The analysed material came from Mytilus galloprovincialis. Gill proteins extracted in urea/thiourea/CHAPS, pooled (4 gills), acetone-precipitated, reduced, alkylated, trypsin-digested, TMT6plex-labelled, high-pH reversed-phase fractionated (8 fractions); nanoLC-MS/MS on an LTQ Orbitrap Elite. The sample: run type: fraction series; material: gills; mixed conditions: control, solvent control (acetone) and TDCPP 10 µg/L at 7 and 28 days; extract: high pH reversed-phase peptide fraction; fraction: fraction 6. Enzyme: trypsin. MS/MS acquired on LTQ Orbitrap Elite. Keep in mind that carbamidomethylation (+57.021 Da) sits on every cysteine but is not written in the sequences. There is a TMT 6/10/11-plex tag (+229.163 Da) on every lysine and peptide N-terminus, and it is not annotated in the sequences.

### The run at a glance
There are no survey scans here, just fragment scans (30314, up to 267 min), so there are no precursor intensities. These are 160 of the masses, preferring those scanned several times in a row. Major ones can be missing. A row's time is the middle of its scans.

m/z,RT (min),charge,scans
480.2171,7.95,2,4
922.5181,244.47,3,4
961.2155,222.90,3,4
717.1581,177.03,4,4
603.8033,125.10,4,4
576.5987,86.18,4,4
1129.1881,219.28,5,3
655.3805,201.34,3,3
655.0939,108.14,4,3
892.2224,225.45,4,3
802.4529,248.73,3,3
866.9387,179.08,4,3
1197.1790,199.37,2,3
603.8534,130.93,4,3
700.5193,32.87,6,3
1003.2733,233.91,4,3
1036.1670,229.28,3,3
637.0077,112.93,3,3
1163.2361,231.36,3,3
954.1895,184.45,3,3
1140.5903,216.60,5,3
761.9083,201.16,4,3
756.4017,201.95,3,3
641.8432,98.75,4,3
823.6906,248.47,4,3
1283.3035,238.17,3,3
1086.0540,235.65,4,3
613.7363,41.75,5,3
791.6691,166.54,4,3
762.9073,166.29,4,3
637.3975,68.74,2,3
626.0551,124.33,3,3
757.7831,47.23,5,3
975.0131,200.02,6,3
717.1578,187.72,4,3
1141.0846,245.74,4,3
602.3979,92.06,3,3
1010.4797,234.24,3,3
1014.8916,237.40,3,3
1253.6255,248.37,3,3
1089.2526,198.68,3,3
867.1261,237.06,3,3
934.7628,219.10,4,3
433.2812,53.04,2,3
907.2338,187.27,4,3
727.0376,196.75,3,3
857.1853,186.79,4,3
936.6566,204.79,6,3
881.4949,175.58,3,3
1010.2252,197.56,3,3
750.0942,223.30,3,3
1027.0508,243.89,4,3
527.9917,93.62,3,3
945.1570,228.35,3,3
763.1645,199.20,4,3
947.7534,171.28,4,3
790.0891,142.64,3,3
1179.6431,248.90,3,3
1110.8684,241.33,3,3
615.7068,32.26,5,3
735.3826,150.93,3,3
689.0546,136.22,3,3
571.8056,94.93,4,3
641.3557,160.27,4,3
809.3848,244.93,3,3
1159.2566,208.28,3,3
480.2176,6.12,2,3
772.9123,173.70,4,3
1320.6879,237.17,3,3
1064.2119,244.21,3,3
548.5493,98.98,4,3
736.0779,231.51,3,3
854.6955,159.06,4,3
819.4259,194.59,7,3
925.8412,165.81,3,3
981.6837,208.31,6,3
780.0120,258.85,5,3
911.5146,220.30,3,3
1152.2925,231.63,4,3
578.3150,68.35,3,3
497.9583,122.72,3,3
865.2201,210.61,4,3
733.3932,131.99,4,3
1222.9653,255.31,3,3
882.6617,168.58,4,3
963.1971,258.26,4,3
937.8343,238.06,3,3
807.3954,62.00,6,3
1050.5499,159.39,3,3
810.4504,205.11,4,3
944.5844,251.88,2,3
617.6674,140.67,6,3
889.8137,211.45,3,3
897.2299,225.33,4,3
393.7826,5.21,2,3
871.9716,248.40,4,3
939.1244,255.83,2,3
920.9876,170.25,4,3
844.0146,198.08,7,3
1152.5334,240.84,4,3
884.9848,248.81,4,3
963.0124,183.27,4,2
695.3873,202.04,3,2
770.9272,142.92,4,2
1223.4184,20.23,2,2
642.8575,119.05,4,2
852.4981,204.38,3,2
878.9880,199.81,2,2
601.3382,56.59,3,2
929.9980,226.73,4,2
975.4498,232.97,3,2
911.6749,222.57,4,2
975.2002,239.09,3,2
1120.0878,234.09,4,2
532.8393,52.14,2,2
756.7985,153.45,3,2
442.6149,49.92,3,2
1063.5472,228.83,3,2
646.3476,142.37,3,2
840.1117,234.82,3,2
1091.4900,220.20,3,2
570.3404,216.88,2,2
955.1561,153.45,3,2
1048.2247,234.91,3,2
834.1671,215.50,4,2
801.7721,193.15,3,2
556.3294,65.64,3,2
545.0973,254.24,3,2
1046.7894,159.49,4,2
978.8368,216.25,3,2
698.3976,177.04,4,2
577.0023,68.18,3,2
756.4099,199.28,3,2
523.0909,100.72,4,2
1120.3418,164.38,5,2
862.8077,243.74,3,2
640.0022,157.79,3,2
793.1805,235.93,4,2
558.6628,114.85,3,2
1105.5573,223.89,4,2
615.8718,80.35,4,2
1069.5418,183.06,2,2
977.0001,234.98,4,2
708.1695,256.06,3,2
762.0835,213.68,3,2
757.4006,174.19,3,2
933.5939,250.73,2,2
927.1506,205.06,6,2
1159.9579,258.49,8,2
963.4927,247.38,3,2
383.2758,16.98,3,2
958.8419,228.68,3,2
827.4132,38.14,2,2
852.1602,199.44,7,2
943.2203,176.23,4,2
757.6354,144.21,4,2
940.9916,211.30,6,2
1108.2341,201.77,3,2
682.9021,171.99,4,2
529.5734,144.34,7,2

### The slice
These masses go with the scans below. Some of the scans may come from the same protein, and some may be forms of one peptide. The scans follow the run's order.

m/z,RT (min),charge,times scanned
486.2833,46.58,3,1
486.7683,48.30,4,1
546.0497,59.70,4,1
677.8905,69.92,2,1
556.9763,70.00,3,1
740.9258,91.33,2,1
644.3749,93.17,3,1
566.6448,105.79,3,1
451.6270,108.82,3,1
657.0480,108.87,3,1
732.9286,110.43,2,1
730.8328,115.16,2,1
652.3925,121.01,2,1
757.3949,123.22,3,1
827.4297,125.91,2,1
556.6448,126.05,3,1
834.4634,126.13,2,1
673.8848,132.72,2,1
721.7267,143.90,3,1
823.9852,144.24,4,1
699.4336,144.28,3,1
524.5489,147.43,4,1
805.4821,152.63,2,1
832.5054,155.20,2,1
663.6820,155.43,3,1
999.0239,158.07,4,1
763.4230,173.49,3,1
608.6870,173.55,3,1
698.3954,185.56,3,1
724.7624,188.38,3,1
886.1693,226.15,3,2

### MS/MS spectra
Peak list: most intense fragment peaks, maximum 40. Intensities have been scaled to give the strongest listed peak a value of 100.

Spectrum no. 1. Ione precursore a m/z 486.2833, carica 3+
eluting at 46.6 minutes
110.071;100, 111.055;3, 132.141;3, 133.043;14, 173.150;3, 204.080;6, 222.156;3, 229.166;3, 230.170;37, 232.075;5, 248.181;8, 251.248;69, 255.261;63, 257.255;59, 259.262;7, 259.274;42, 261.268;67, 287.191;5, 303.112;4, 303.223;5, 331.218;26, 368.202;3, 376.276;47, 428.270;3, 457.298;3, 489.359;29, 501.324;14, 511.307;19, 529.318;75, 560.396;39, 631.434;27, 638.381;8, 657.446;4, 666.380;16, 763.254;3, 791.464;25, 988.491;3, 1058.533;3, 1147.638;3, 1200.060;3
Interpretation: TPTHCAAIK
Confidence in the match: 99%
Also possible: -
Annotation: 110.071 = immonium H | 133.043 = immonium C(cam) | 204.080 = internal CA-CO | 230.170 = tag ion | 232.075 = internal CA | 303.112 = internal CAA | 303.223 = a1 | 331.218 = b1 | 376.276 = y1 | 428.270 = b2 | 489.359 = y2 | 501.324 = a3 | 511.307 = b3-H2O | 529.318 = b3 | 560.396 = y3 | 631.434 = y4 | 638.381 = a4 | 666.380 = b4 | 791.464 = y5

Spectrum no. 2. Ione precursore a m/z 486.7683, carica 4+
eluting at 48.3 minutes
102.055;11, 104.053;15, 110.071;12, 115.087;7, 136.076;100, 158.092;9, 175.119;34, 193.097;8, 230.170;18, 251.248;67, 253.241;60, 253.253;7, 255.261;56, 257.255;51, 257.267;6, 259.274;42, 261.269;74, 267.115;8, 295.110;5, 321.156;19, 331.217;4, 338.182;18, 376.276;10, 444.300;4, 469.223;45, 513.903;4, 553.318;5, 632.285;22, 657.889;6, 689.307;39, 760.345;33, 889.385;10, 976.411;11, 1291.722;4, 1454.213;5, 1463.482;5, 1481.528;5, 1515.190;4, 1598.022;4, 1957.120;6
Interpretation: KRPQSEAGYMYR
Confidence in the match: 99%
Also possible: -
Annotation: 102.055 = immonium E | 104.053 = immonium M | 136.076 = immonium Y | 158.092 = y1-NH3 | 175.119 = y1 | 230.170 = tag ion | 267.115 = internal YM-CO | 295.110 = internal YM | 321.156 = y2-NH3 | 338.182 = y2 | 469.223 = y3 | 632.285 = y4 | 689.307 = y5 | 760.345 = y6 | 889.385 = y7 | 976.411 = y8

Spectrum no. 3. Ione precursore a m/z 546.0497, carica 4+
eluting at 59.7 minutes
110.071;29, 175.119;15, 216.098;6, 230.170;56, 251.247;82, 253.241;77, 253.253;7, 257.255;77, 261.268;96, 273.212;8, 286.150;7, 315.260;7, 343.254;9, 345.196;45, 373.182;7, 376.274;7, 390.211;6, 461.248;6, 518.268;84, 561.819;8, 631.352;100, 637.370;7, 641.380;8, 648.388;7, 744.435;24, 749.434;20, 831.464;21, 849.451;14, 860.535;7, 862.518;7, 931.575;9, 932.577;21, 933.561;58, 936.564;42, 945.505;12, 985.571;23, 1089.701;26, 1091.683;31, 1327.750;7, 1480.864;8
Interpretation: DPAKDHNNSILGASQR
Confidence in the match: 99%
Also possible: -
Annotation: 110.071 = immonium H | 175.119 = y1 | 216.098 = internal GAS | 230.170 = tag ion | 286.150 = y2-NH3 | 345.196 = b1 | 373.182 = y3-NH3 | 390.211 = y3 | 461.248 = y4 | 518.268 = y5 | 561.819 = b6(2+) | 631.352 = y6 | 641.380 = internal PAKD | 744.435 = y7 | 831.464 = y8 | 945.505 = y9 | 985.571 = b5

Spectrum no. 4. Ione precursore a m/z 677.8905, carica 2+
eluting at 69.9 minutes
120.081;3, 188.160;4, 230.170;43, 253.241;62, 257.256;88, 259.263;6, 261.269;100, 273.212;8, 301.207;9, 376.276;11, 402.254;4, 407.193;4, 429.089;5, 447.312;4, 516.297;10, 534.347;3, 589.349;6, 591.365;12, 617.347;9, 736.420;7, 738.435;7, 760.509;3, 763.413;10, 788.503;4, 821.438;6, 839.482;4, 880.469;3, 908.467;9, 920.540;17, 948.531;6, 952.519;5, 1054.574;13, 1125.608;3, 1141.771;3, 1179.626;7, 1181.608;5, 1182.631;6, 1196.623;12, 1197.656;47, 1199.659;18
Interpretation: ATNTFGSAK
Confidence in the match: 99%
Also possible: -
Annotation: 120.081 = immonium F | 230.170 = tag ion | 273.212 = a1 | 301.207 = b1 | 376.276 = y1 | 402.254 = b2 | 447.312 = y2 | 516.297 = b3 | 534.347 = y3 | 589.349 = a4 | 591.365 = y4 | 617.347 = b4 | 738.435 = y5 | 821.438 = b6 | 839.482 = y6 | 880.469 = a7 | 908.467 = b7 | 1054.574 = y8

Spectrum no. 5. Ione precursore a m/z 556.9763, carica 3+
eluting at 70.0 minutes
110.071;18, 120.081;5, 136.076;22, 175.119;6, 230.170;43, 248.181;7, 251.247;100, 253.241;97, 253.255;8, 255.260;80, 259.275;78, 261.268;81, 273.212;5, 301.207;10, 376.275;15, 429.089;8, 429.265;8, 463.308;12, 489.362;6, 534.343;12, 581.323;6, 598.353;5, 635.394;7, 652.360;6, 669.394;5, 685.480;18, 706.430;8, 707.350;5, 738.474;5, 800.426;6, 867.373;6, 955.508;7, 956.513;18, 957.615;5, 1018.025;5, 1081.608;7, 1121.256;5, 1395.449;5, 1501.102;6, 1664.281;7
Interpretation: RPDAMYATASK
Confidence in the match: 90%
Also possible: -
Annotation: 136.076 = immonium Y | 230.170 = tag ion | 376.275 = y1 | 463.308 = y2 | 534.343 = y3 | 581.323 = b3-NH3 | 598.353 = b3 | 635.394 = y4 | 652.360 = b4-NH3 | 669.394 = b4 | 706.430 = y5 | 800.426 = b5

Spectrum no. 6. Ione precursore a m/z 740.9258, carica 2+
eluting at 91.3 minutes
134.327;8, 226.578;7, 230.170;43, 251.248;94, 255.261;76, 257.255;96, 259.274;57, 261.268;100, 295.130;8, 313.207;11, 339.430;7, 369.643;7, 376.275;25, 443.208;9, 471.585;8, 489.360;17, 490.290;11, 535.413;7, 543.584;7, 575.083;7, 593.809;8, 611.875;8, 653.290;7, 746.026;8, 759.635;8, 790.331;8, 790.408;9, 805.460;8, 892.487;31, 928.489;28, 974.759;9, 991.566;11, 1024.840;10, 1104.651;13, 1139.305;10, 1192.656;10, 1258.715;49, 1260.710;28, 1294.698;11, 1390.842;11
Interpretation: M[Oxidation]LVSGSGDIK
Confidence in the match: 90%
Also possible: -
Annotation: 230.170 = tag ion | 376.275 = y1 | 489.360 = y2 | 490.290 = b2 | 805.460 = y6 | 892.487 = y7 | 928.489 = b8-CH4SO | 991.566 = y8 | 1104.651 = y9

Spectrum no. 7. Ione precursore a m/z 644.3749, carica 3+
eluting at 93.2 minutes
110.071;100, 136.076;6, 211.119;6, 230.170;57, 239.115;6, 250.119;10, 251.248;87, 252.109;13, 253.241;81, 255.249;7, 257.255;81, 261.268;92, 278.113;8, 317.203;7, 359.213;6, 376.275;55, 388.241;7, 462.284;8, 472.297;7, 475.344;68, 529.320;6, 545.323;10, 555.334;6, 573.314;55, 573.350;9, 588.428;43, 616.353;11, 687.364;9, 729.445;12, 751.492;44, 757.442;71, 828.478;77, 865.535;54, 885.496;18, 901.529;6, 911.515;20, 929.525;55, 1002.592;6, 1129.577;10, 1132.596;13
Interpretation: SAGQALATHNYIVK
Confidence in the match: 99%
Also possible: -
Annotation: 110.071 = immonium H | 136.076 = immonium Y | 211.119 = internal TH-CO | 230.170 = tag ion | 239.115 = internal TH | 250.119 = internal NY-CO | 252.109 = internal HN | 278.113 = internal NY | 317.203 = b1 | 376.275 = y1 | 388.241 = b2 | 475.344 = y2 | 545.323 = a4 | 573.314 = b4 | 588.428 = y3 | 729.445 = a6 | 751.492 = y4 | 757.442 = b6 | 828.478 = b7 | 865.535 = y5 | 901.529 = a8 | 911.515 = b8-H2O | 929.525 = b8 | 1002.592 = y6

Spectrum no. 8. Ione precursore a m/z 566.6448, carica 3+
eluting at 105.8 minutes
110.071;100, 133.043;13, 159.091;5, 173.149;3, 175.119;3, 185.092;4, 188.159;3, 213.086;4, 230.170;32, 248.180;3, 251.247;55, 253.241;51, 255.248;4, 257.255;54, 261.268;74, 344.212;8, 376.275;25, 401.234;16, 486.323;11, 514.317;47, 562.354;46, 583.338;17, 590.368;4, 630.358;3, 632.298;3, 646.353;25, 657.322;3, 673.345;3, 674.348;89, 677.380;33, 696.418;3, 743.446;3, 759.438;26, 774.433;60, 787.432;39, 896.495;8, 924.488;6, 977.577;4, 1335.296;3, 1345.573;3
Interpretation: NGICLHPDWK
Confidence in the match: 99%
Also possible: -
Annotation: 110.071 = immonium H | 133.043 = immonium C(cam) | 159.091 = immonium W | 185.092 = internal PD-CO | 213.086 = internal PD | 230.170 = tag ion | 344.212 = b1 | 376.275 = y1 | 401.234 = b2 | 486.323 = a3 | 514.317 = b3 | 562.354 = y2 | 646.353 = a4 | 657.322 = b4-NH3 | 674.348 = b4 | 677.380 = y3 | 759.438 = a5 | 774.433 = y4 | 787.432 = b5 | 896.495 = a6 | 924.488 = b6

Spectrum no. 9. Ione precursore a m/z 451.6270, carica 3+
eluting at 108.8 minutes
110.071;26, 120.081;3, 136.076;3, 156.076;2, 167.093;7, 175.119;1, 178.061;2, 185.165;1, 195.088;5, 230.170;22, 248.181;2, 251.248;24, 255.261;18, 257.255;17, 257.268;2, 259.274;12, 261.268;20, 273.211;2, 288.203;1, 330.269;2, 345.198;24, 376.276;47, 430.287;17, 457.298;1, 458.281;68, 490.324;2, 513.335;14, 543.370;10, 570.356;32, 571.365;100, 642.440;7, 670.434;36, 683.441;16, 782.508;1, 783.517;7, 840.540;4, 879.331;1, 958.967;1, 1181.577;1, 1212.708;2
Interpretation: DILVLGHK
Confidence in the match: 99%
Also possible: -
Annotation: 110.071 = immonium H | 167.093 = internal GH-CO | 195.088 = internal GH | 230.170 = tag ion | 345.198 = b1 | 376.276 = y1 | 430.287 = a2 | 458.281 = b2 | 513.335 = y2 | 543.370 = a3 | 570.356 = y3 | 571.365 = b3 | 642.440 = a4 | 670.434 = b4 | 683.441 = y4 | 782.508 = y5 | 783.517 = b5 | 840.540 = b6

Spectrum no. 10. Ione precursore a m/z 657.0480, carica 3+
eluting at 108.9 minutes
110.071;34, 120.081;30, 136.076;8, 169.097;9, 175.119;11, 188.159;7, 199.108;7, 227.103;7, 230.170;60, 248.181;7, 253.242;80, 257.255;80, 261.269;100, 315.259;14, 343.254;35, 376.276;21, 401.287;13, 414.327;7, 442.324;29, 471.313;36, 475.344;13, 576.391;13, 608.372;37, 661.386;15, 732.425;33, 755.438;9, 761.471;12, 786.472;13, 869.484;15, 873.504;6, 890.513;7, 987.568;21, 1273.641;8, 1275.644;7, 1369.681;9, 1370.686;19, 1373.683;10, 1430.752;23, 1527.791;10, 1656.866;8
Interpretation: LQHFNIPEGQTVK
Confidence in the match: 99%
Also possible: -
Annotation: 110.071 = immonium H | 120.081 = immonium F | 230.170 = tag ion | 315.259 = a1 | 343.254 = b1 | 376.276 = y1 | 471.313 = b2 | 475.344 = y2 | 576.391 = y3 | 608.372 = b3 | 755.438 = b4 | 761.471 = y5 | 869.484 = b5 | 890.513 = y6 | 987.568 = y7

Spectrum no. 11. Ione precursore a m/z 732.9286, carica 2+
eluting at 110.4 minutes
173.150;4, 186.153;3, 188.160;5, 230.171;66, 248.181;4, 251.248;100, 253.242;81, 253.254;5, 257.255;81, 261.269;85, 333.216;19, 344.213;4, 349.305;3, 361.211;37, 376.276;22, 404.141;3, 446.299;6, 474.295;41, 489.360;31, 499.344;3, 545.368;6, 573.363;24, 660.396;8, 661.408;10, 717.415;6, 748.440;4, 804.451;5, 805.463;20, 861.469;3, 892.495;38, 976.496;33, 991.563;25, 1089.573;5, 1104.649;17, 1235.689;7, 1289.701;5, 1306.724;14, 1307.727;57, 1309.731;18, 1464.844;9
Relative to scan 6, the neutral mass is about 15.99 Da lighter. Shared peaks include scan 6's y1, y2, y6, y7, y8 and y9. Shifted by that mass: scan 6's b2 to 474.295.
Interpretation: MLVSGSGDIK
Confidence in the match: 99%
Also possible: -
Annotation: 230.171 = tag ion | 333.216 = a1 | 361.211 = b1 | 376.276 = y1 | 446.299 = a2 | 474.295 = b2 | 489.360 = y2 | 545.368 = a3 | 573.363 = b3 | 660.396 = b4 | 661.408 = y4 | 717.415 = b5 | 748.440 = y5 | 804.451 = b6 | 805.463 = y6 | 861.469 = b7 | 892.495 = y7 | 976.496 = b8 | 991.563 = y8 | 1089.573 = b9 | 1104.649 = y9 | 1464.844 = prec

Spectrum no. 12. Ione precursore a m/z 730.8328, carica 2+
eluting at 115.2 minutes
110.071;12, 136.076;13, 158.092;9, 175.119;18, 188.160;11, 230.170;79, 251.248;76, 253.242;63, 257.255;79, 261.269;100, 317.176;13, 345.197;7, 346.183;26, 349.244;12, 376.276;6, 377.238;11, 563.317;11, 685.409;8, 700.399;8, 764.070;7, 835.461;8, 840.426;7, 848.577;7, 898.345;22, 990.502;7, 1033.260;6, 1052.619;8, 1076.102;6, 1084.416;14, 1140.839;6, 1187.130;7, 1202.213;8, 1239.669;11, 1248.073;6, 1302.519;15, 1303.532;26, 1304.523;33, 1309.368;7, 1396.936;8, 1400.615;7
Interpretation: FWYGGCDGNR
Confidence in the match: 99%
Also possible: -
Annotation: 136.076 = immonium Y | 158.092 = y1-NH3 | 175.119 = y1 | 230.170 = tag ion | 346.183 = y3 | 349.244 = a1 | 377.238 = b1 | 563.317 = b2 | 840.426 = b5 | 898.345 = y8 | 1084.416 = y9

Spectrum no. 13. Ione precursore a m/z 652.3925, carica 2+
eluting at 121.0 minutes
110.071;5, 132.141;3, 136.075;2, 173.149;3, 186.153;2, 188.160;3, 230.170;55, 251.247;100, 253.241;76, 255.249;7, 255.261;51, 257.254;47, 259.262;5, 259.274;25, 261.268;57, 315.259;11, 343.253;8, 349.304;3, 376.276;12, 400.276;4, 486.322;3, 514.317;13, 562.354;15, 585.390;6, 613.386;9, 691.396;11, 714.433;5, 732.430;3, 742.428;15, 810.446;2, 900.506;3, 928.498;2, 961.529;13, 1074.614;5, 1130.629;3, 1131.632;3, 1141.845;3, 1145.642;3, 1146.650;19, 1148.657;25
Interpretation: IGNVEWK
Confidence in the match: 99%
Also possible: -
Annotation: 230.170 = tag ion | 315.259 = a1 | 343.253 = b1 | 376.276 = y1 | 400.276 = b2 | 486.322 = a3 | 514.317 = b3 | 562.354 = y2 | 585.390 = a4 | 613.386 = b4 | 691.396 = y3 | 714.433 = a5 | 742.428 = b5 | 961.529 = y6

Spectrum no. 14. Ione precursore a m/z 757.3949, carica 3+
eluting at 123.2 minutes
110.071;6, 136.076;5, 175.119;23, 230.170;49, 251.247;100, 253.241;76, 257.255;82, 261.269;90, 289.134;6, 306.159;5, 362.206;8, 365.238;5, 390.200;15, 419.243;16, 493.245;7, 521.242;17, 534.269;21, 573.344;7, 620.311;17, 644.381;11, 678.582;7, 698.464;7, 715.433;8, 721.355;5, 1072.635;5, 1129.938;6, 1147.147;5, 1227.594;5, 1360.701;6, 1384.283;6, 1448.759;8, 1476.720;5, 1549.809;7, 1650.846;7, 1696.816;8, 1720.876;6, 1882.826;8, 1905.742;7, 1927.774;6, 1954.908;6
Interpretation: CMVTTGGTNLKDDIMR
Confidence in the match: 99%
Also possible: -
Annotation: 175.119 = y1 | 230.170 = tag ion | 289.134 = y2-NH3 | 306.159 = y2 | 362.206 = a1 | 390.200 = b1 | 419.243 = y3 | 493.245 = a2 | 521.242 = b2 | 534.269 = y4 | 620.311 = b3 | 721.355 = b4 | 1448.759 = y11 | 1549.809 = y12

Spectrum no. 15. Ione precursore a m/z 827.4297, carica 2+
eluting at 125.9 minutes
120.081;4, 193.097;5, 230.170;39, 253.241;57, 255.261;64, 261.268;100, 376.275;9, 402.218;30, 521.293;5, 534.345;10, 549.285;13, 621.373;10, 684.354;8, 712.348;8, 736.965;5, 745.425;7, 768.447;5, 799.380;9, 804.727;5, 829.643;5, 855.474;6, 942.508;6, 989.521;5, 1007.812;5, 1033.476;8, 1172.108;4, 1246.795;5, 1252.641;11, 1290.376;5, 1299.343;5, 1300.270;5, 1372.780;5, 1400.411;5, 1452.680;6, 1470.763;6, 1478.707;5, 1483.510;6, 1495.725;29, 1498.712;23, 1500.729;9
Interpretation: GDFYSSFSGTK
Confidence in the match: 99%
Also possible: -
Annotation: 120.081 = immonium F | 230.170 = tag ion | 376.275 = y1 | 402.218 = b2 | 521.293 = a3 | 534.345 = y3 | 549.285 = b3 | 621.373 = y4 | 684.354 = a4 | 712.348 = b4 | 768.447 = y5 | 799.380 = b5 | 855.474 = y6 | 942.508 = y7 | 1033.476 = b7 | 1252.641 = y9

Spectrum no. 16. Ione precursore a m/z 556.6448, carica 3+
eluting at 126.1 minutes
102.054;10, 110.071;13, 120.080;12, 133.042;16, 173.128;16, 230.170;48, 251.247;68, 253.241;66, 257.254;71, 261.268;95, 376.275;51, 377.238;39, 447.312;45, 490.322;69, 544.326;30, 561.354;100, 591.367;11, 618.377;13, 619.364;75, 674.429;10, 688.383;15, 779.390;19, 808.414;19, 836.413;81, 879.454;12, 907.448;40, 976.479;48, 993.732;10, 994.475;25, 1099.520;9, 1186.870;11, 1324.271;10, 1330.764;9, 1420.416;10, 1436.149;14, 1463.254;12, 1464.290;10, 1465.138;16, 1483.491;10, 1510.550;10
Interpretation: FLECGASLNAK
Confidence in the match: 99%
Also possible: -
Annotation: 102.054 = immonium E | 120.080 = immonium F | 133.042 = immonium C(cam) | 230.170 = tag ion | 376.275 = y1 | 377.238 = b1 | 447.312 = y2 | 490.322 = b2 | 544.326 = y3-NH3 | 561.354 = y3 | 591.367 = a3 | 619.364 = b3 | 779.390 = b4 | 836.413 = b5 | 879.454 = a6 | 907.448 = b6 | 976.479 = b7-H2O | 994.475 = b7

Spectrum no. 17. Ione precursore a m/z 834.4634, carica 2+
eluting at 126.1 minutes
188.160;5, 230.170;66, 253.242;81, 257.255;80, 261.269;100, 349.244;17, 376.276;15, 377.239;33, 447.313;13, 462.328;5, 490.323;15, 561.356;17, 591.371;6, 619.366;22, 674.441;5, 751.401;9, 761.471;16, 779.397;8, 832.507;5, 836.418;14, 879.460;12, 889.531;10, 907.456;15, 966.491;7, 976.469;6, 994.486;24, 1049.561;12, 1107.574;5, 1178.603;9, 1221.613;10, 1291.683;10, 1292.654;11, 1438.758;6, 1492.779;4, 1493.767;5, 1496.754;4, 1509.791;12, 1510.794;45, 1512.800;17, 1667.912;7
Same neutral mass as scan 16, in a different charge state and at about the same time. The peaks in common include scan 16's b3, b4, b5, b6, b7, y1, y2 and y3.
Interpretation: FLECGASLNAK
Confidence in the match: 99%
Also possible: -
Annotation: 230.170 = tag ion | 349.244 = a1 | 376.276 = y1 | 377.239 = b1 | 447.313 = y2 | 462.328 = a2 | 490.323 = b2 | 561.356 = y3 | 591.371 = a3 | 619.366 = b3 | 674.441 = y4 | 751.401 = a4 | 761.471 = y5 | 779.397 = b4 | 832.507 = y6 | 836.418 = b5 | 879.460 = a6 | 889.531 = y7 | 907.456 = b6 | 966.491 = a7 | 976.469 = b7-H2O | 994.486 = b7 | 1049.561 = y8 | 1107.574 = b8 | 1178.603 = y9 | 1221.613 = b9 | 1291.683 = y10 | 1292.654 = b10 | 1667.912 = prec

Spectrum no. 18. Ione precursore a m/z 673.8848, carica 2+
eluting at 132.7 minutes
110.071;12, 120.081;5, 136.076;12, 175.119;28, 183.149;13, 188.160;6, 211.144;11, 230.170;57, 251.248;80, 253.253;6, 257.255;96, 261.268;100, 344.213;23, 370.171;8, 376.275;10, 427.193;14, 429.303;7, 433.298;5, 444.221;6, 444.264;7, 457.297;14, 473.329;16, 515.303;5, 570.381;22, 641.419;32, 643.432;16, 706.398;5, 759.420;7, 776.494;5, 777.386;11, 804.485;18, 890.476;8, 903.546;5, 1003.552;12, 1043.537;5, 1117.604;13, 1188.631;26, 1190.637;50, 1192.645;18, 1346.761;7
Interpretation: NLLAYVGPDR
Confidence in the match: 99%
Also possible: -
Annotation: 136.076 = immonium Y | 175.119 = y1 | 230.170 = tag ion | 344.213 = b1 | 370.171 = y3-NH3 | 427.193 = y4-NH3 | 429.303 = a2 | 444.221 = y4 | 457.297 = b2 | 570.381 = b3 | 641.419 = b4 | 777.386 = y7 | 804.485 = b5 | 890.476 = y8 | 903.546 = b6 | 1003.552 = y9 | 1346.761 = prec

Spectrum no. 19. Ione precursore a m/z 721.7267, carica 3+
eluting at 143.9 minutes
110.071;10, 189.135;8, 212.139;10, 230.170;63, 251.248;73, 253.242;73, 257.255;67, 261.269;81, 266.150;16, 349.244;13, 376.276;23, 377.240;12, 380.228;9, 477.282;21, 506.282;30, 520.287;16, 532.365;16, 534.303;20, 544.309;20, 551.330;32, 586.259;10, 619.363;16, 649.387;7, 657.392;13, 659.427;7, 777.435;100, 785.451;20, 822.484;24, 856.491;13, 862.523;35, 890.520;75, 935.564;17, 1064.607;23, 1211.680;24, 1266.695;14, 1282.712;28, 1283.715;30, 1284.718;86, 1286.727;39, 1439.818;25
Interpretation: WQIQACSALTNEGVK
Confidence in the match: 90%
Also possible: -
Annotation: 230.170 = tag ion | 376.276 = y1 | 532.365 = y3 | 544.309 = b2 | 657.392 = b3 | 785.451 = b4 | 856.491 = b5

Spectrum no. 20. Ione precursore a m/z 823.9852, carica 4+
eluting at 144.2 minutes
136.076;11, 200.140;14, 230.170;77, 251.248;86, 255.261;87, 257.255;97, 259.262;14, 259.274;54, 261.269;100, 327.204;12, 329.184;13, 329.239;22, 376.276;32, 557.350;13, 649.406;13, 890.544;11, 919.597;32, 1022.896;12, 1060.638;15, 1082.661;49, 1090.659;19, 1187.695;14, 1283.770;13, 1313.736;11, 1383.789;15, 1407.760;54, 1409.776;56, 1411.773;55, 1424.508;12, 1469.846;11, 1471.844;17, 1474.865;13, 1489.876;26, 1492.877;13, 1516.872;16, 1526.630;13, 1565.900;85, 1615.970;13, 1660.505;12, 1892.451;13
Interpretation: GKEDSLVTLNLVPGETVYGEKK
Confidence in the match: 60%
Also possible: -
Annotation: 136.076 = immonium Y | 230.170 = tag ion | 376.276 = y1 | 919.597 = y4 | 1082.661 = y5 | 1187.695 = b7 | 1565.900 = y10

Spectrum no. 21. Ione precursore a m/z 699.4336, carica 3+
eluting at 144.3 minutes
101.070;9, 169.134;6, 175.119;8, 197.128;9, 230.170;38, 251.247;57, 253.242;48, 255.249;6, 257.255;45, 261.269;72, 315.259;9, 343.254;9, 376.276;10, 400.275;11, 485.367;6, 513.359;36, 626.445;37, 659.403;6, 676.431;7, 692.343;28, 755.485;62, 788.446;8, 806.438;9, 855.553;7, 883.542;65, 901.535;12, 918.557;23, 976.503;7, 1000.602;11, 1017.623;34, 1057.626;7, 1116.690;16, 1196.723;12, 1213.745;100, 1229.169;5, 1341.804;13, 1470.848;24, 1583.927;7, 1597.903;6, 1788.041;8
Interpretation: LGLLEQPVVIESGKR
Confidence in the match: 99%
Also possible: -
Annotation: 101.070 = immonium Q | 169.134 = internal PV-CO | 175.119 = y1 | 197.128 = internal PV | 230.170 = tag ion | 315.259 = a1 | 343.254 = b1 | 400.275 = b2 | 485.367 = a3 | 513.359 = b3 | 626.445 = b4 | 659.403 = y4-NH3 | 676.431 = y4 | 755.485 = b5 | 788.446 = y5-NH3 | 855.553 = a6 | 883.542 = b6 | 901.535 = y6-NH3 | 918.557 = y6 | 1000.602 = y7-NH3 | 1017.623 = y7 | 1116.690 = y8 | 1196.723 = y9-NH3 | 1213.745 = y9 | 1341.804 = y10 | 1470.848 = y11 | 1583.927 = y12

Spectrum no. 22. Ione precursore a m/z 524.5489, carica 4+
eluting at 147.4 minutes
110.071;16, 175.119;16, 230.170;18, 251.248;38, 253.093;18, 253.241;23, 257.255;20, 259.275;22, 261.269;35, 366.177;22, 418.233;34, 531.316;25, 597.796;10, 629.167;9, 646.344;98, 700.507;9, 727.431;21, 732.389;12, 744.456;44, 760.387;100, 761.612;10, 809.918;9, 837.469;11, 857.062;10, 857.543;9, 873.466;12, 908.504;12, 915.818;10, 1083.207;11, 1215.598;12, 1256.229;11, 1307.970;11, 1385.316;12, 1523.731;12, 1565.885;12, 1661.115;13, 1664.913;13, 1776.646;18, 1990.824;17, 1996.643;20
Interpretation: GMLDNIIDHLPKDR
Confidence in the match: 99%
Also possible: -
Annotation: 110.071 = immonium H | 175.119 = y1 | 230.170 = tag ion | 253.093 = internal DH | 366.177 = internal IDH | 418.233 = b2 | 531.316 = b3 | 646.344 = b4 | 727.431 = y4-NH3 | 732.389 = a5 | 744.456 = y4 | 760.387 = b5 | 857.543 = y5 | 873.466 = b6

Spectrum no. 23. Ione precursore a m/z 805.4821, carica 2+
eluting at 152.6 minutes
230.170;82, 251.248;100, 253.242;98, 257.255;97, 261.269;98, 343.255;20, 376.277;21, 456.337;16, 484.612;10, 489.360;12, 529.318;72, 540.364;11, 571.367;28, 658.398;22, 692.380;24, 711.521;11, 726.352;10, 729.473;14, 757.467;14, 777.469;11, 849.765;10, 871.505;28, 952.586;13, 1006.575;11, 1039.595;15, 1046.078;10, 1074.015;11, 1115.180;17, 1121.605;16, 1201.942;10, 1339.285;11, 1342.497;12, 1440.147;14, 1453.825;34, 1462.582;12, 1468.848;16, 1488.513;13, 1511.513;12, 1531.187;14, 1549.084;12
Interpretation: LLDSVNYSLK
Confidence in the match: 99%
Also possible: -
Annotation: 230.170 = tag ion | 343.255 = b1 | 376.277 = y1 | 456.337 = b2 | 489.360 = y2 | 571.367 = b3 | 658.398 = b4 | 729.473 = a5 | 757.467 = b5 | 871.505 = b6 | 1039.595 = y7 | 1121.605 = b8

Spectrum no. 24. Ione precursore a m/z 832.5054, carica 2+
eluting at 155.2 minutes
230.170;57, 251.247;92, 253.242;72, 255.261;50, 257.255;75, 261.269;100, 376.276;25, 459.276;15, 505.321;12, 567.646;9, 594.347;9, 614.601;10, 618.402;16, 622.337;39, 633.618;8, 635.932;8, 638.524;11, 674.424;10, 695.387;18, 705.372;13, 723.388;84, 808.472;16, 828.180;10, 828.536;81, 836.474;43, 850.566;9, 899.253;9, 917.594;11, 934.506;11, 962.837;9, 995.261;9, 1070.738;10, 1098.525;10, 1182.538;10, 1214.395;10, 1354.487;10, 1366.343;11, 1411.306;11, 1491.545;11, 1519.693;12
Interpretation: TGAYTIPILEK
Confidence in the match: 99%
Also possible: -
Annotation: 230.170 = tag ion | 376.276 = y1 | 459.276 = b3 | 505.321 = y2 | 594.347 = a4 | 618.402 = y3 | 622.337 = b4 | 705.372 = b5-H2O | 723.388 = b5 | 808.472 = a6 | 828.536 = y5 | 836.474 = b6

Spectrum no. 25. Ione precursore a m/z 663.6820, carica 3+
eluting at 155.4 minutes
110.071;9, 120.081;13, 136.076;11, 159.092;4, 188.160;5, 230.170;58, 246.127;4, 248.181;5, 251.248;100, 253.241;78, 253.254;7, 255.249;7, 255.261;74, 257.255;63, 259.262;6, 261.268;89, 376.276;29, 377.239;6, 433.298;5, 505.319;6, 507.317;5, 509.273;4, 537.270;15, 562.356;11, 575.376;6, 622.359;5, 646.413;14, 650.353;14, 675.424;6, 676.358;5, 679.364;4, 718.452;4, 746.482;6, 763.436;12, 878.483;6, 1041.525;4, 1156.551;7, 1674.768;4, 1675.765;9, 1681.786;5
Interpretation: FCLLYDDDRWK
Confidence in the match: 99%
Also possible: -
Annotation: 120.081 = immonium F | 136.076 = immonium Y | 159.092 = immonium W | 230.170 = tag ion | 376.276 = y1 | 377.239 = b1 | 509.273 = a2 | 537.270 = b2 | 562.356 = y2 | 622.359 = a3 | 650.353 = b3 | 718.452 = y3 | 763.436 = b4 | 1041.525 = b6 | 1156.551 = b7

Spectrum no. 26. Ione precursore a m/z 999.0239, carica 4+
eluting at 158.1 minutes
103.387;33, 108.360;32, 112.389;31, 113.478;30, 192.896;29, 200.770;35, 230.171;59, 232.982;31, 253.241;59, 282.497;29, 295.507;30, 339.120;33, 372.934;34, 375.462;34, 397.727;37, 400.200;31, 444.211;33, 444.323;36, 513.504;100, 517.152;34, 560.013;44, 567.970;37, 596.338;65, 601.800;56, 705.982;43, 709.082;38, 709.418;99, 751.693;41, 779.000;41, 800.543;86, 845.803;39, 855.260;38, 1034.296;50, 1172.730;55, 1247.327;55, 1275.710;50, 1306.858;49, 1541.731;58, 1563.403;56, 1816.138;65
Interpretation: THQIPNYSGSIGATNLDEIDHAQEPFQPLTIK
Confidence in the match: 60%
Also possible: -
Annotation: 230.171 = tag ion | 596.338 = b3 | 709.418 = b4 | 800.543 = y5 | 1172.730 = y8

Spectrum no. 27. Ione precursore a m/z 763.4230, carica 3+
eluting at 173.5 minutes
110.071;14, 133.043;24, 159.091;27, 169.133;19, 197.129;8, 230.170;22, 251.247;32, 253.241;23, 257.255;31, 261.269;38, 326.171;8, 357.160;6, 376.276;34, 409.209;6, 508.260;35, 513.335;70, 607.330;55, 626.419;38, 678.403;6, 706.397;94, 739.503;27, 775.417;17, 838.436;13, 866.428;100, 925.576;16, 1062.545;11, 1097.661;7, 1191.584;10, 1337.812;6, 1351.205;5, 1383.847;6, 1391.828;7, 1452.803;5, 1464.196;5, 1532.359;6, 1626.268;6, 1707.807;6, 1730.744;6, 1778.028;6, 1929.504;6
Interpretation: YDVVCPVETAWLLHK
Confidence in the match: 99%
Also possible: -
Annotation: 110.071 = immonium H | 133.043 = immonium C(cam) | 159.091 = immonium W | 169.133 = internal PV-CO | 197.129 = internal PV | 230.170 = tag ion | 326.171 = internal PVE | 357.160 = internal VCP | 376.276 = y1 | 508.260 = b2 | 513.335 = y2 | 607.330 = b3 | 626.419 = y3 | 678.403 = a4 | 706.397 = b4 | 739.503 = y4 | 838.436 = a5 | 866.428 = b5 | 925.576 = y5 | 1062.545 = b7 | 1097.661 = y7 | 1191.584 = b8

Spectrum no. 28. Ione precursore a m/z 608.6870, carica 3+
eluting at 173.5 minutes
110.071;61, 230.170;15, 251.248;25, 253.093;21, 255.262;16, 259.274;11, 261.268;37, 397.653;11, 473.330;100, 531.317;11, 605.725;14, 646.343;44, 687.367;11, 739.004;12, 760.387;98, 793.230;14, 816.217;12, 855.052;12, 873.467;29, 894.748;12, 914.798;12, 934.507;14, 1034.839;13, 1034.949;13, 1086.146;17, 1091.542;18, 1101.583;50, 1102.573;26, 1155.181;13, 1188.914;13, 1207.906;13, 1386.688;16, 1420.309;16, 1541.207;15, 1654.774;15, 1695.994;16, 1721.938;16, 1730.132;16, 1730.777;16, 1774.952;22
Against scan 22, this peptide measures about 271.13 Da lighter. Shared peaks include that scan's b3, b4, b5 and b6. Moved by the same mass: scan 22's y4 to 473.330 (y2 here).
Interpretation: GMLDNIIDHLPK
Confidence in the match: 99%
Also possible: -
Annotation: 110.071 = immonium H | 230.170 = tag ion | 253.093 = internal DH | 473.330 = y2 | 531.317 = b3 | 646.343 = b4 | 760.387 = b5 | 873.467 = b6 | 1101.583 = b8

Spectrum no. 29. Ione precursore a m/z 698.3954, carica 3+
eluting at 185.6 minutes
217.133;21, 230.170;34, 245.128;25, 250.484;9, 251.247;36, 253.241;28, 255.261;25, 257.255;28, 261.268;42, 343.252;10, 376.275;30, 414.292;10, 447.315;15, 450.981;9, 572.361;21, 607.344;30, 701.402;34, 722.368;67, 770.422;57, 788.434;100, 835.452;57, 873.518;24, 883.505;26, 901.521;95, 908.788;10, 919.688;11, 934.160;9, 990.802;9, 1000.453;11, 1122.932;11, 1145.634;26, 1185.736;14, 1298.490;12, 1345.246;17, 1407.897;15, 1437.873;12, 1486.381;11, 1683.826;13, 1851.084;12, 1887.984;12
Interpretation: IAASESLPFLIDCAK
Confidence in the match: 99%
Also possible: -
Annotation: 217.133 = internal PF-CO | 230.170 = tag ion | 245.128 = internal PF | 343.252 = b1 | 376.275 = y1 | 414.292 = b2 | 447.315 = y2 | 572.361 = b4 | 607.344 = y3 | 701.402 = b5 | 722.368 = y4 | 770.422 = b6-H2O | 788.434 = b6 | 835.452 = y5 | 873.518 = a7 | 883.505 = b7-H2O | 901.521 = b7 | 1145.634 = b9

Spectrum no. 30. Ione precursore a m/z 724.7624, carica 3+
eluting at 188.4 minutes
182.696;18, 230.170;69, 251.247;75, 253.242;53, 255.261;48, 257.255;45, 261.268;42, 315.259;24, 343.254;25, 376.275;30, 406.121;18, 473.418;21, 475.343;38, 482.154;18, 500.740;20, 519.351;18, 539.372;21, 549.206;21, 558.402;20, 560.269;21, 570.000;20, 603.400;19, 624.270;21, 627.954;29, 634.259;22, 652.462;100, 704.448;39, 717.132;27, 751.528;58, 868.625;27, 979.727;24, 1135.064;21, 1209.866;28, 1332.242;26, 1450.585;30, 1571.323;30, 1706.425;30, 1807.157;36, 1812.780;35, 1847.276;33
Interpretation: IPVIVLDCDTITQVK
Confidence in the match: 99%
Also possible: -
Annotation: 230.170 = tag ion | 315.259 = a1 | 343.254 = b1 | 376.275 = y1 | 475.343 = y2 | 539.372 = b3 | 603.400 = y3 | 652.462 = b4 | 704.448 = y4 | 751.528 = b5

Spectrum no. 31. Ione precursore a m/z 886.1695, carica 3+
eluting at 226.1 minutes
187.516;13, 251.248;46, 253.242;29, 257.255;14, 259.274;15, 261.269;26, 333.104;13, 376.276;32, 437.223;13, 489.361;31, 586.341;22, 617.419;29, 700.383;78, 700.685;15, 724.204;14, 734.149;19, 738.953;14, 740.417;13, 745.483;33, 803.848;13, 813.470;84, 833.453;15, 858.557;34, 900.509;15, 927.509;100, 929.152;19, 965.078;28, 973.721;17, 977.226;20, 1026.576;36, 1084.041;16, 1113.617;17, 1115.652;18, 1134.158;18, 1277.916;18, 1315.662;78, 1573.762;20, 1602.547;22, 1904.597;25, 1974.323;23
Interpretation: GALDNLNVSSDLLEQLQQLK
Confidence in the match: 99%
Also possible: -
Annotation: 376.276 = y1 | 489.361 = y2 | 586.341 = b4 | 617.419 = y3 | 700.383 = b5 | 745.483 = y4 | 813.470 = b6 | 858.557 = y5 | 927.509 = b7 | 1026.576 = b8 | 1113.617 = b9 | 1115.652 = y7 | 1315.662 = b11

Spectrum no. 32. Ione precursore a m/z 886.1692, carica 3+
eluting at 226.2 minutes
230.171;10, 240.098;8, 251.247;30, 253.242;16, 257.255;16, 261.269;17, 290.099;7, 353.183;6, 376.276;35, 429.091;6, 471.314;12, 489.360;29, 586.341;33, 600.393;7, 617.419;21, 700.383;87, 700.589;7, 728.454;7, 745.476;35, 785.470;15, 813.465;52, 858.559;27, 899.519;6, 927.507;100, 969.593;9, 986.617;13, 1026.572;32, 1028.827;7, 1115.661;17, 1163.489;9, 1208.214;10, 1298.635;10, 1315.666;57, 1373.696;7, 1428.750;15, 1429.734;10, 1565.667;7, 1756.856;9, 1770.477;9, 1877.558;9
The same precursor as scan 31 and at about the same time. Shared peaks include scan 31's b8, b11, y1, y2, y3, y4, y5 and y7.
Interpretation: GALDNLNVSSDLLEQLQQLK
Confidence in the match: 99%
Also possible: -
Annotation: 230.171 = tag ion | 290.099 = internal SSD | 376.276 = y1 | 471.314 = b3 | 489.360 = y2 | 586.341 = b4 | 600.393 = y3-NH3 | 617.419 = y3 | 700.383 = b5 | 728.454 = y4-NH3 | 745.476 = y4 | 785.470 = a6 | 813.465 = b6 | 858.559 = y5 | 899.519 = a7 | 927.507 = b7 | 969.593 = y6-NH3 | 986.617 = y6 | 1026.572 = b8 | 1115.661 = y7 | 1298.635 = b11-NH3 | 1315.666 = b11 | 1428.750 = b12

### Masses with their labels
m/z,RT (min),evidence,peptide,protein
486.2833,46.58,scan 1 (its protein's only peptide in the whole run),TPTHCAAIK,Uncharacterized protein (A0A8B6G7P5) (rests on one peptide)
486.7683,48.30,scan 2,KRPQSEAGYMYR,Metabotropic glutamate receptor 2/3 (A0A8B6FUF6)
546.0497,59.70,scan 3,DPAKDHNNSILGASQR,Uncharacterized protein (A0A8B6BW23)
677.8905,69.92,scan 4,ATNTFGSAK,Ig-like domain-containing protein (A0A8B6D9M4)
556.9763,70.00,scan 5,RPDAMYATASK,Metabotropic glutamate receptor 2/3 (A0A8B6FUF6)
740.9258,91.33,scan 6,M[Oxidation]LVSGSGDIK,T-complex protein 1 subunit zeta (A0A8B6F9J1)
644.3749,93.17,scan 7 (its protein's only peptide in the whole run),SAGQALATHNYIVK,Endoplasmic reticulum-Golgi intermediate compartment protein 1 (A0A8B6EDP9) (rests on one peptide)
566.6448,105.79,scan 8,NGICLHPDWK,CUB domain-containing protein (A0A8B6EFL6)
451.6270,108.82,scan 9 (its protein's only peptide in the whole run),DILVLGHK,Cytoplasmic phosphatidylinositol transfer protein 1 (A0A8B6BHL6) (rests on one peptide)
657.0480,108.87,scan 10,LQHFNIPEGQTVK,Ig-like domain-containing protein (A0A8B6D9M4)
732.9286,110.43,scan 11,MLVSGSGDIK,T-complex protein 1 subunit zeta (A0A8B6F9J1)
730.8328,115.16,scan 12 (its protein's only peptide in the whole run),FWYGGCDGNR,galactosylgalactosylxylosylprotein 3-beta-glucuronosyltransferase (A0A8B6EC82) (rests on one peptide)
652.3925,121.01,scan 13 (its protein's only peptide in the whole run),IGNVEWK,Uncharacterized protein (A0A8B6E4R3) (rests on one peptide)
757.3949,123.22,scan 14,CMVTTGGTNLKDDIMR,RNA helicase (A0A126Q9D7)
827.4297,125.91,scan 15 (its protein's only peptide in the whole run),GDFYSSFSGTK,C1q domain-containing protein (A0A8B6HHS6) (rests on one peptide)
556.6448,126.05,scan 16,FLECGASLNAK,CUB domain-containing protein (A0A8B6EFL6)
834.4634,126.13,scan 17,FLECGASLNAK,CUB domain-containing protein (A0A8B6EFL6)
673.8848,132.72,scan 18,NLLAYVGPDR,Metabotropic glutamate receptor 2/3 (A0A8B6FUF6)
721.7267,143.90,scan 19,WQIQACSALTNEGVK,ADP-ribosylation factor-like protein 3 (A0A8B6ELF4)
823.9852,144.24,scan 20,GKEDSLVTLNLVPGETVYGEKK (uncertain),"rRNA 2'-O-methyltransferase fibrillarin (A0A8B6ENU1), if the peptide is right"
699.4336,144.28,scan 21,LGLLEQPVVIESGKR,Protein DEK (A0A8B6DCF7)
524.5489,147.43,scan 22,GMLDNIIDHLPKDR,RNA helicase (A0A126Q9D7)
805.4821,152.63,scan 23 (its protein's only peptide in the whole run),LLDSVNYSLK,UBC core domain-containing protein (A0A8B6EK71) (rests on one peptide)
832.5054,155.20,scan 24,TGAYTIPILEK,RNA helicase (A0A126Q9D7)
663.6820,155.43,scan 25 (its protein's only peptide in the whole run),FCLLYDDDRWK,Cilia- and flagella-associated protein 46 (A0A8B6CHP5) (rests on one peptide)
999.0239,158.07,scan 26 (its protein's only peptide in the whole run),THQIPNYSGSIGATNLDEIDHAQEPFQPLTIK (uncertain),"Uncharacterized protein (A0A8B6EYB0), if the peptide is right (rests on one peptide)"
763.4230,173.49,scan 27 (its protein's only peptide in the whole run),YDVVCPVETAWLLHK,Proline iminopeptidase (A0A8B6FIV8) (rests on one peptide)
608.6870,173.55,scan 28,GMLDNIIDHLPK,RNA helicase (A0A126Q9D7)
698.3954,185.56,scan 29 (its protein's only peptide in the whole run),IAASESLPFLIDCAK,Importin-5 (A0A8B6EVK6) (rests on one peptide)
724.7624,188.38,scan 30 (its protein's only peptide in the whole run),IPVIVLDCDTITQVK,Plexin A (A0A8B6HHP8) (rests on one peptide)
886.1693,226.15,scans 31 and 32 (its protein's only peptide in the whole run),GALDNLNVSSDLLEQLQQLK,DUF4795 domain-containing protein (A0A8B6G5Q9) (rests on one peptide)

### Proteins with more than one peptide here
- Scans 2, 5 and 18: 3 peptides of Metabotropic glutamate receptor 2/3 (MGAL_10B023815, A0A8B6FUF6). These scans cover residues 133-142, 907-917 and 936-947 of its 1044 residues.
- Scans 4 and 10: 2 peptides of Ig-like domain-containing protein (MGAL_10B046470, A0A8B6D9M4). These scans cover residues 1000-1012 and 1069-1077 of its 1179 residues.
- Scans 8, 16 and 17: 2 peptides of CUB domain-containing protein (MGAL_10B092198, A0A8B6EFL6). These scans cover residues 537-547 and 667-676 of its 748 residues.
- Scans 14, 22, 24 and 28: 4 peptides of RNA helicase (MGAL_10B063379, A0A126Q9D7). These scans cover residues 107-117, 155-170 and 217-230 of its 443 residues.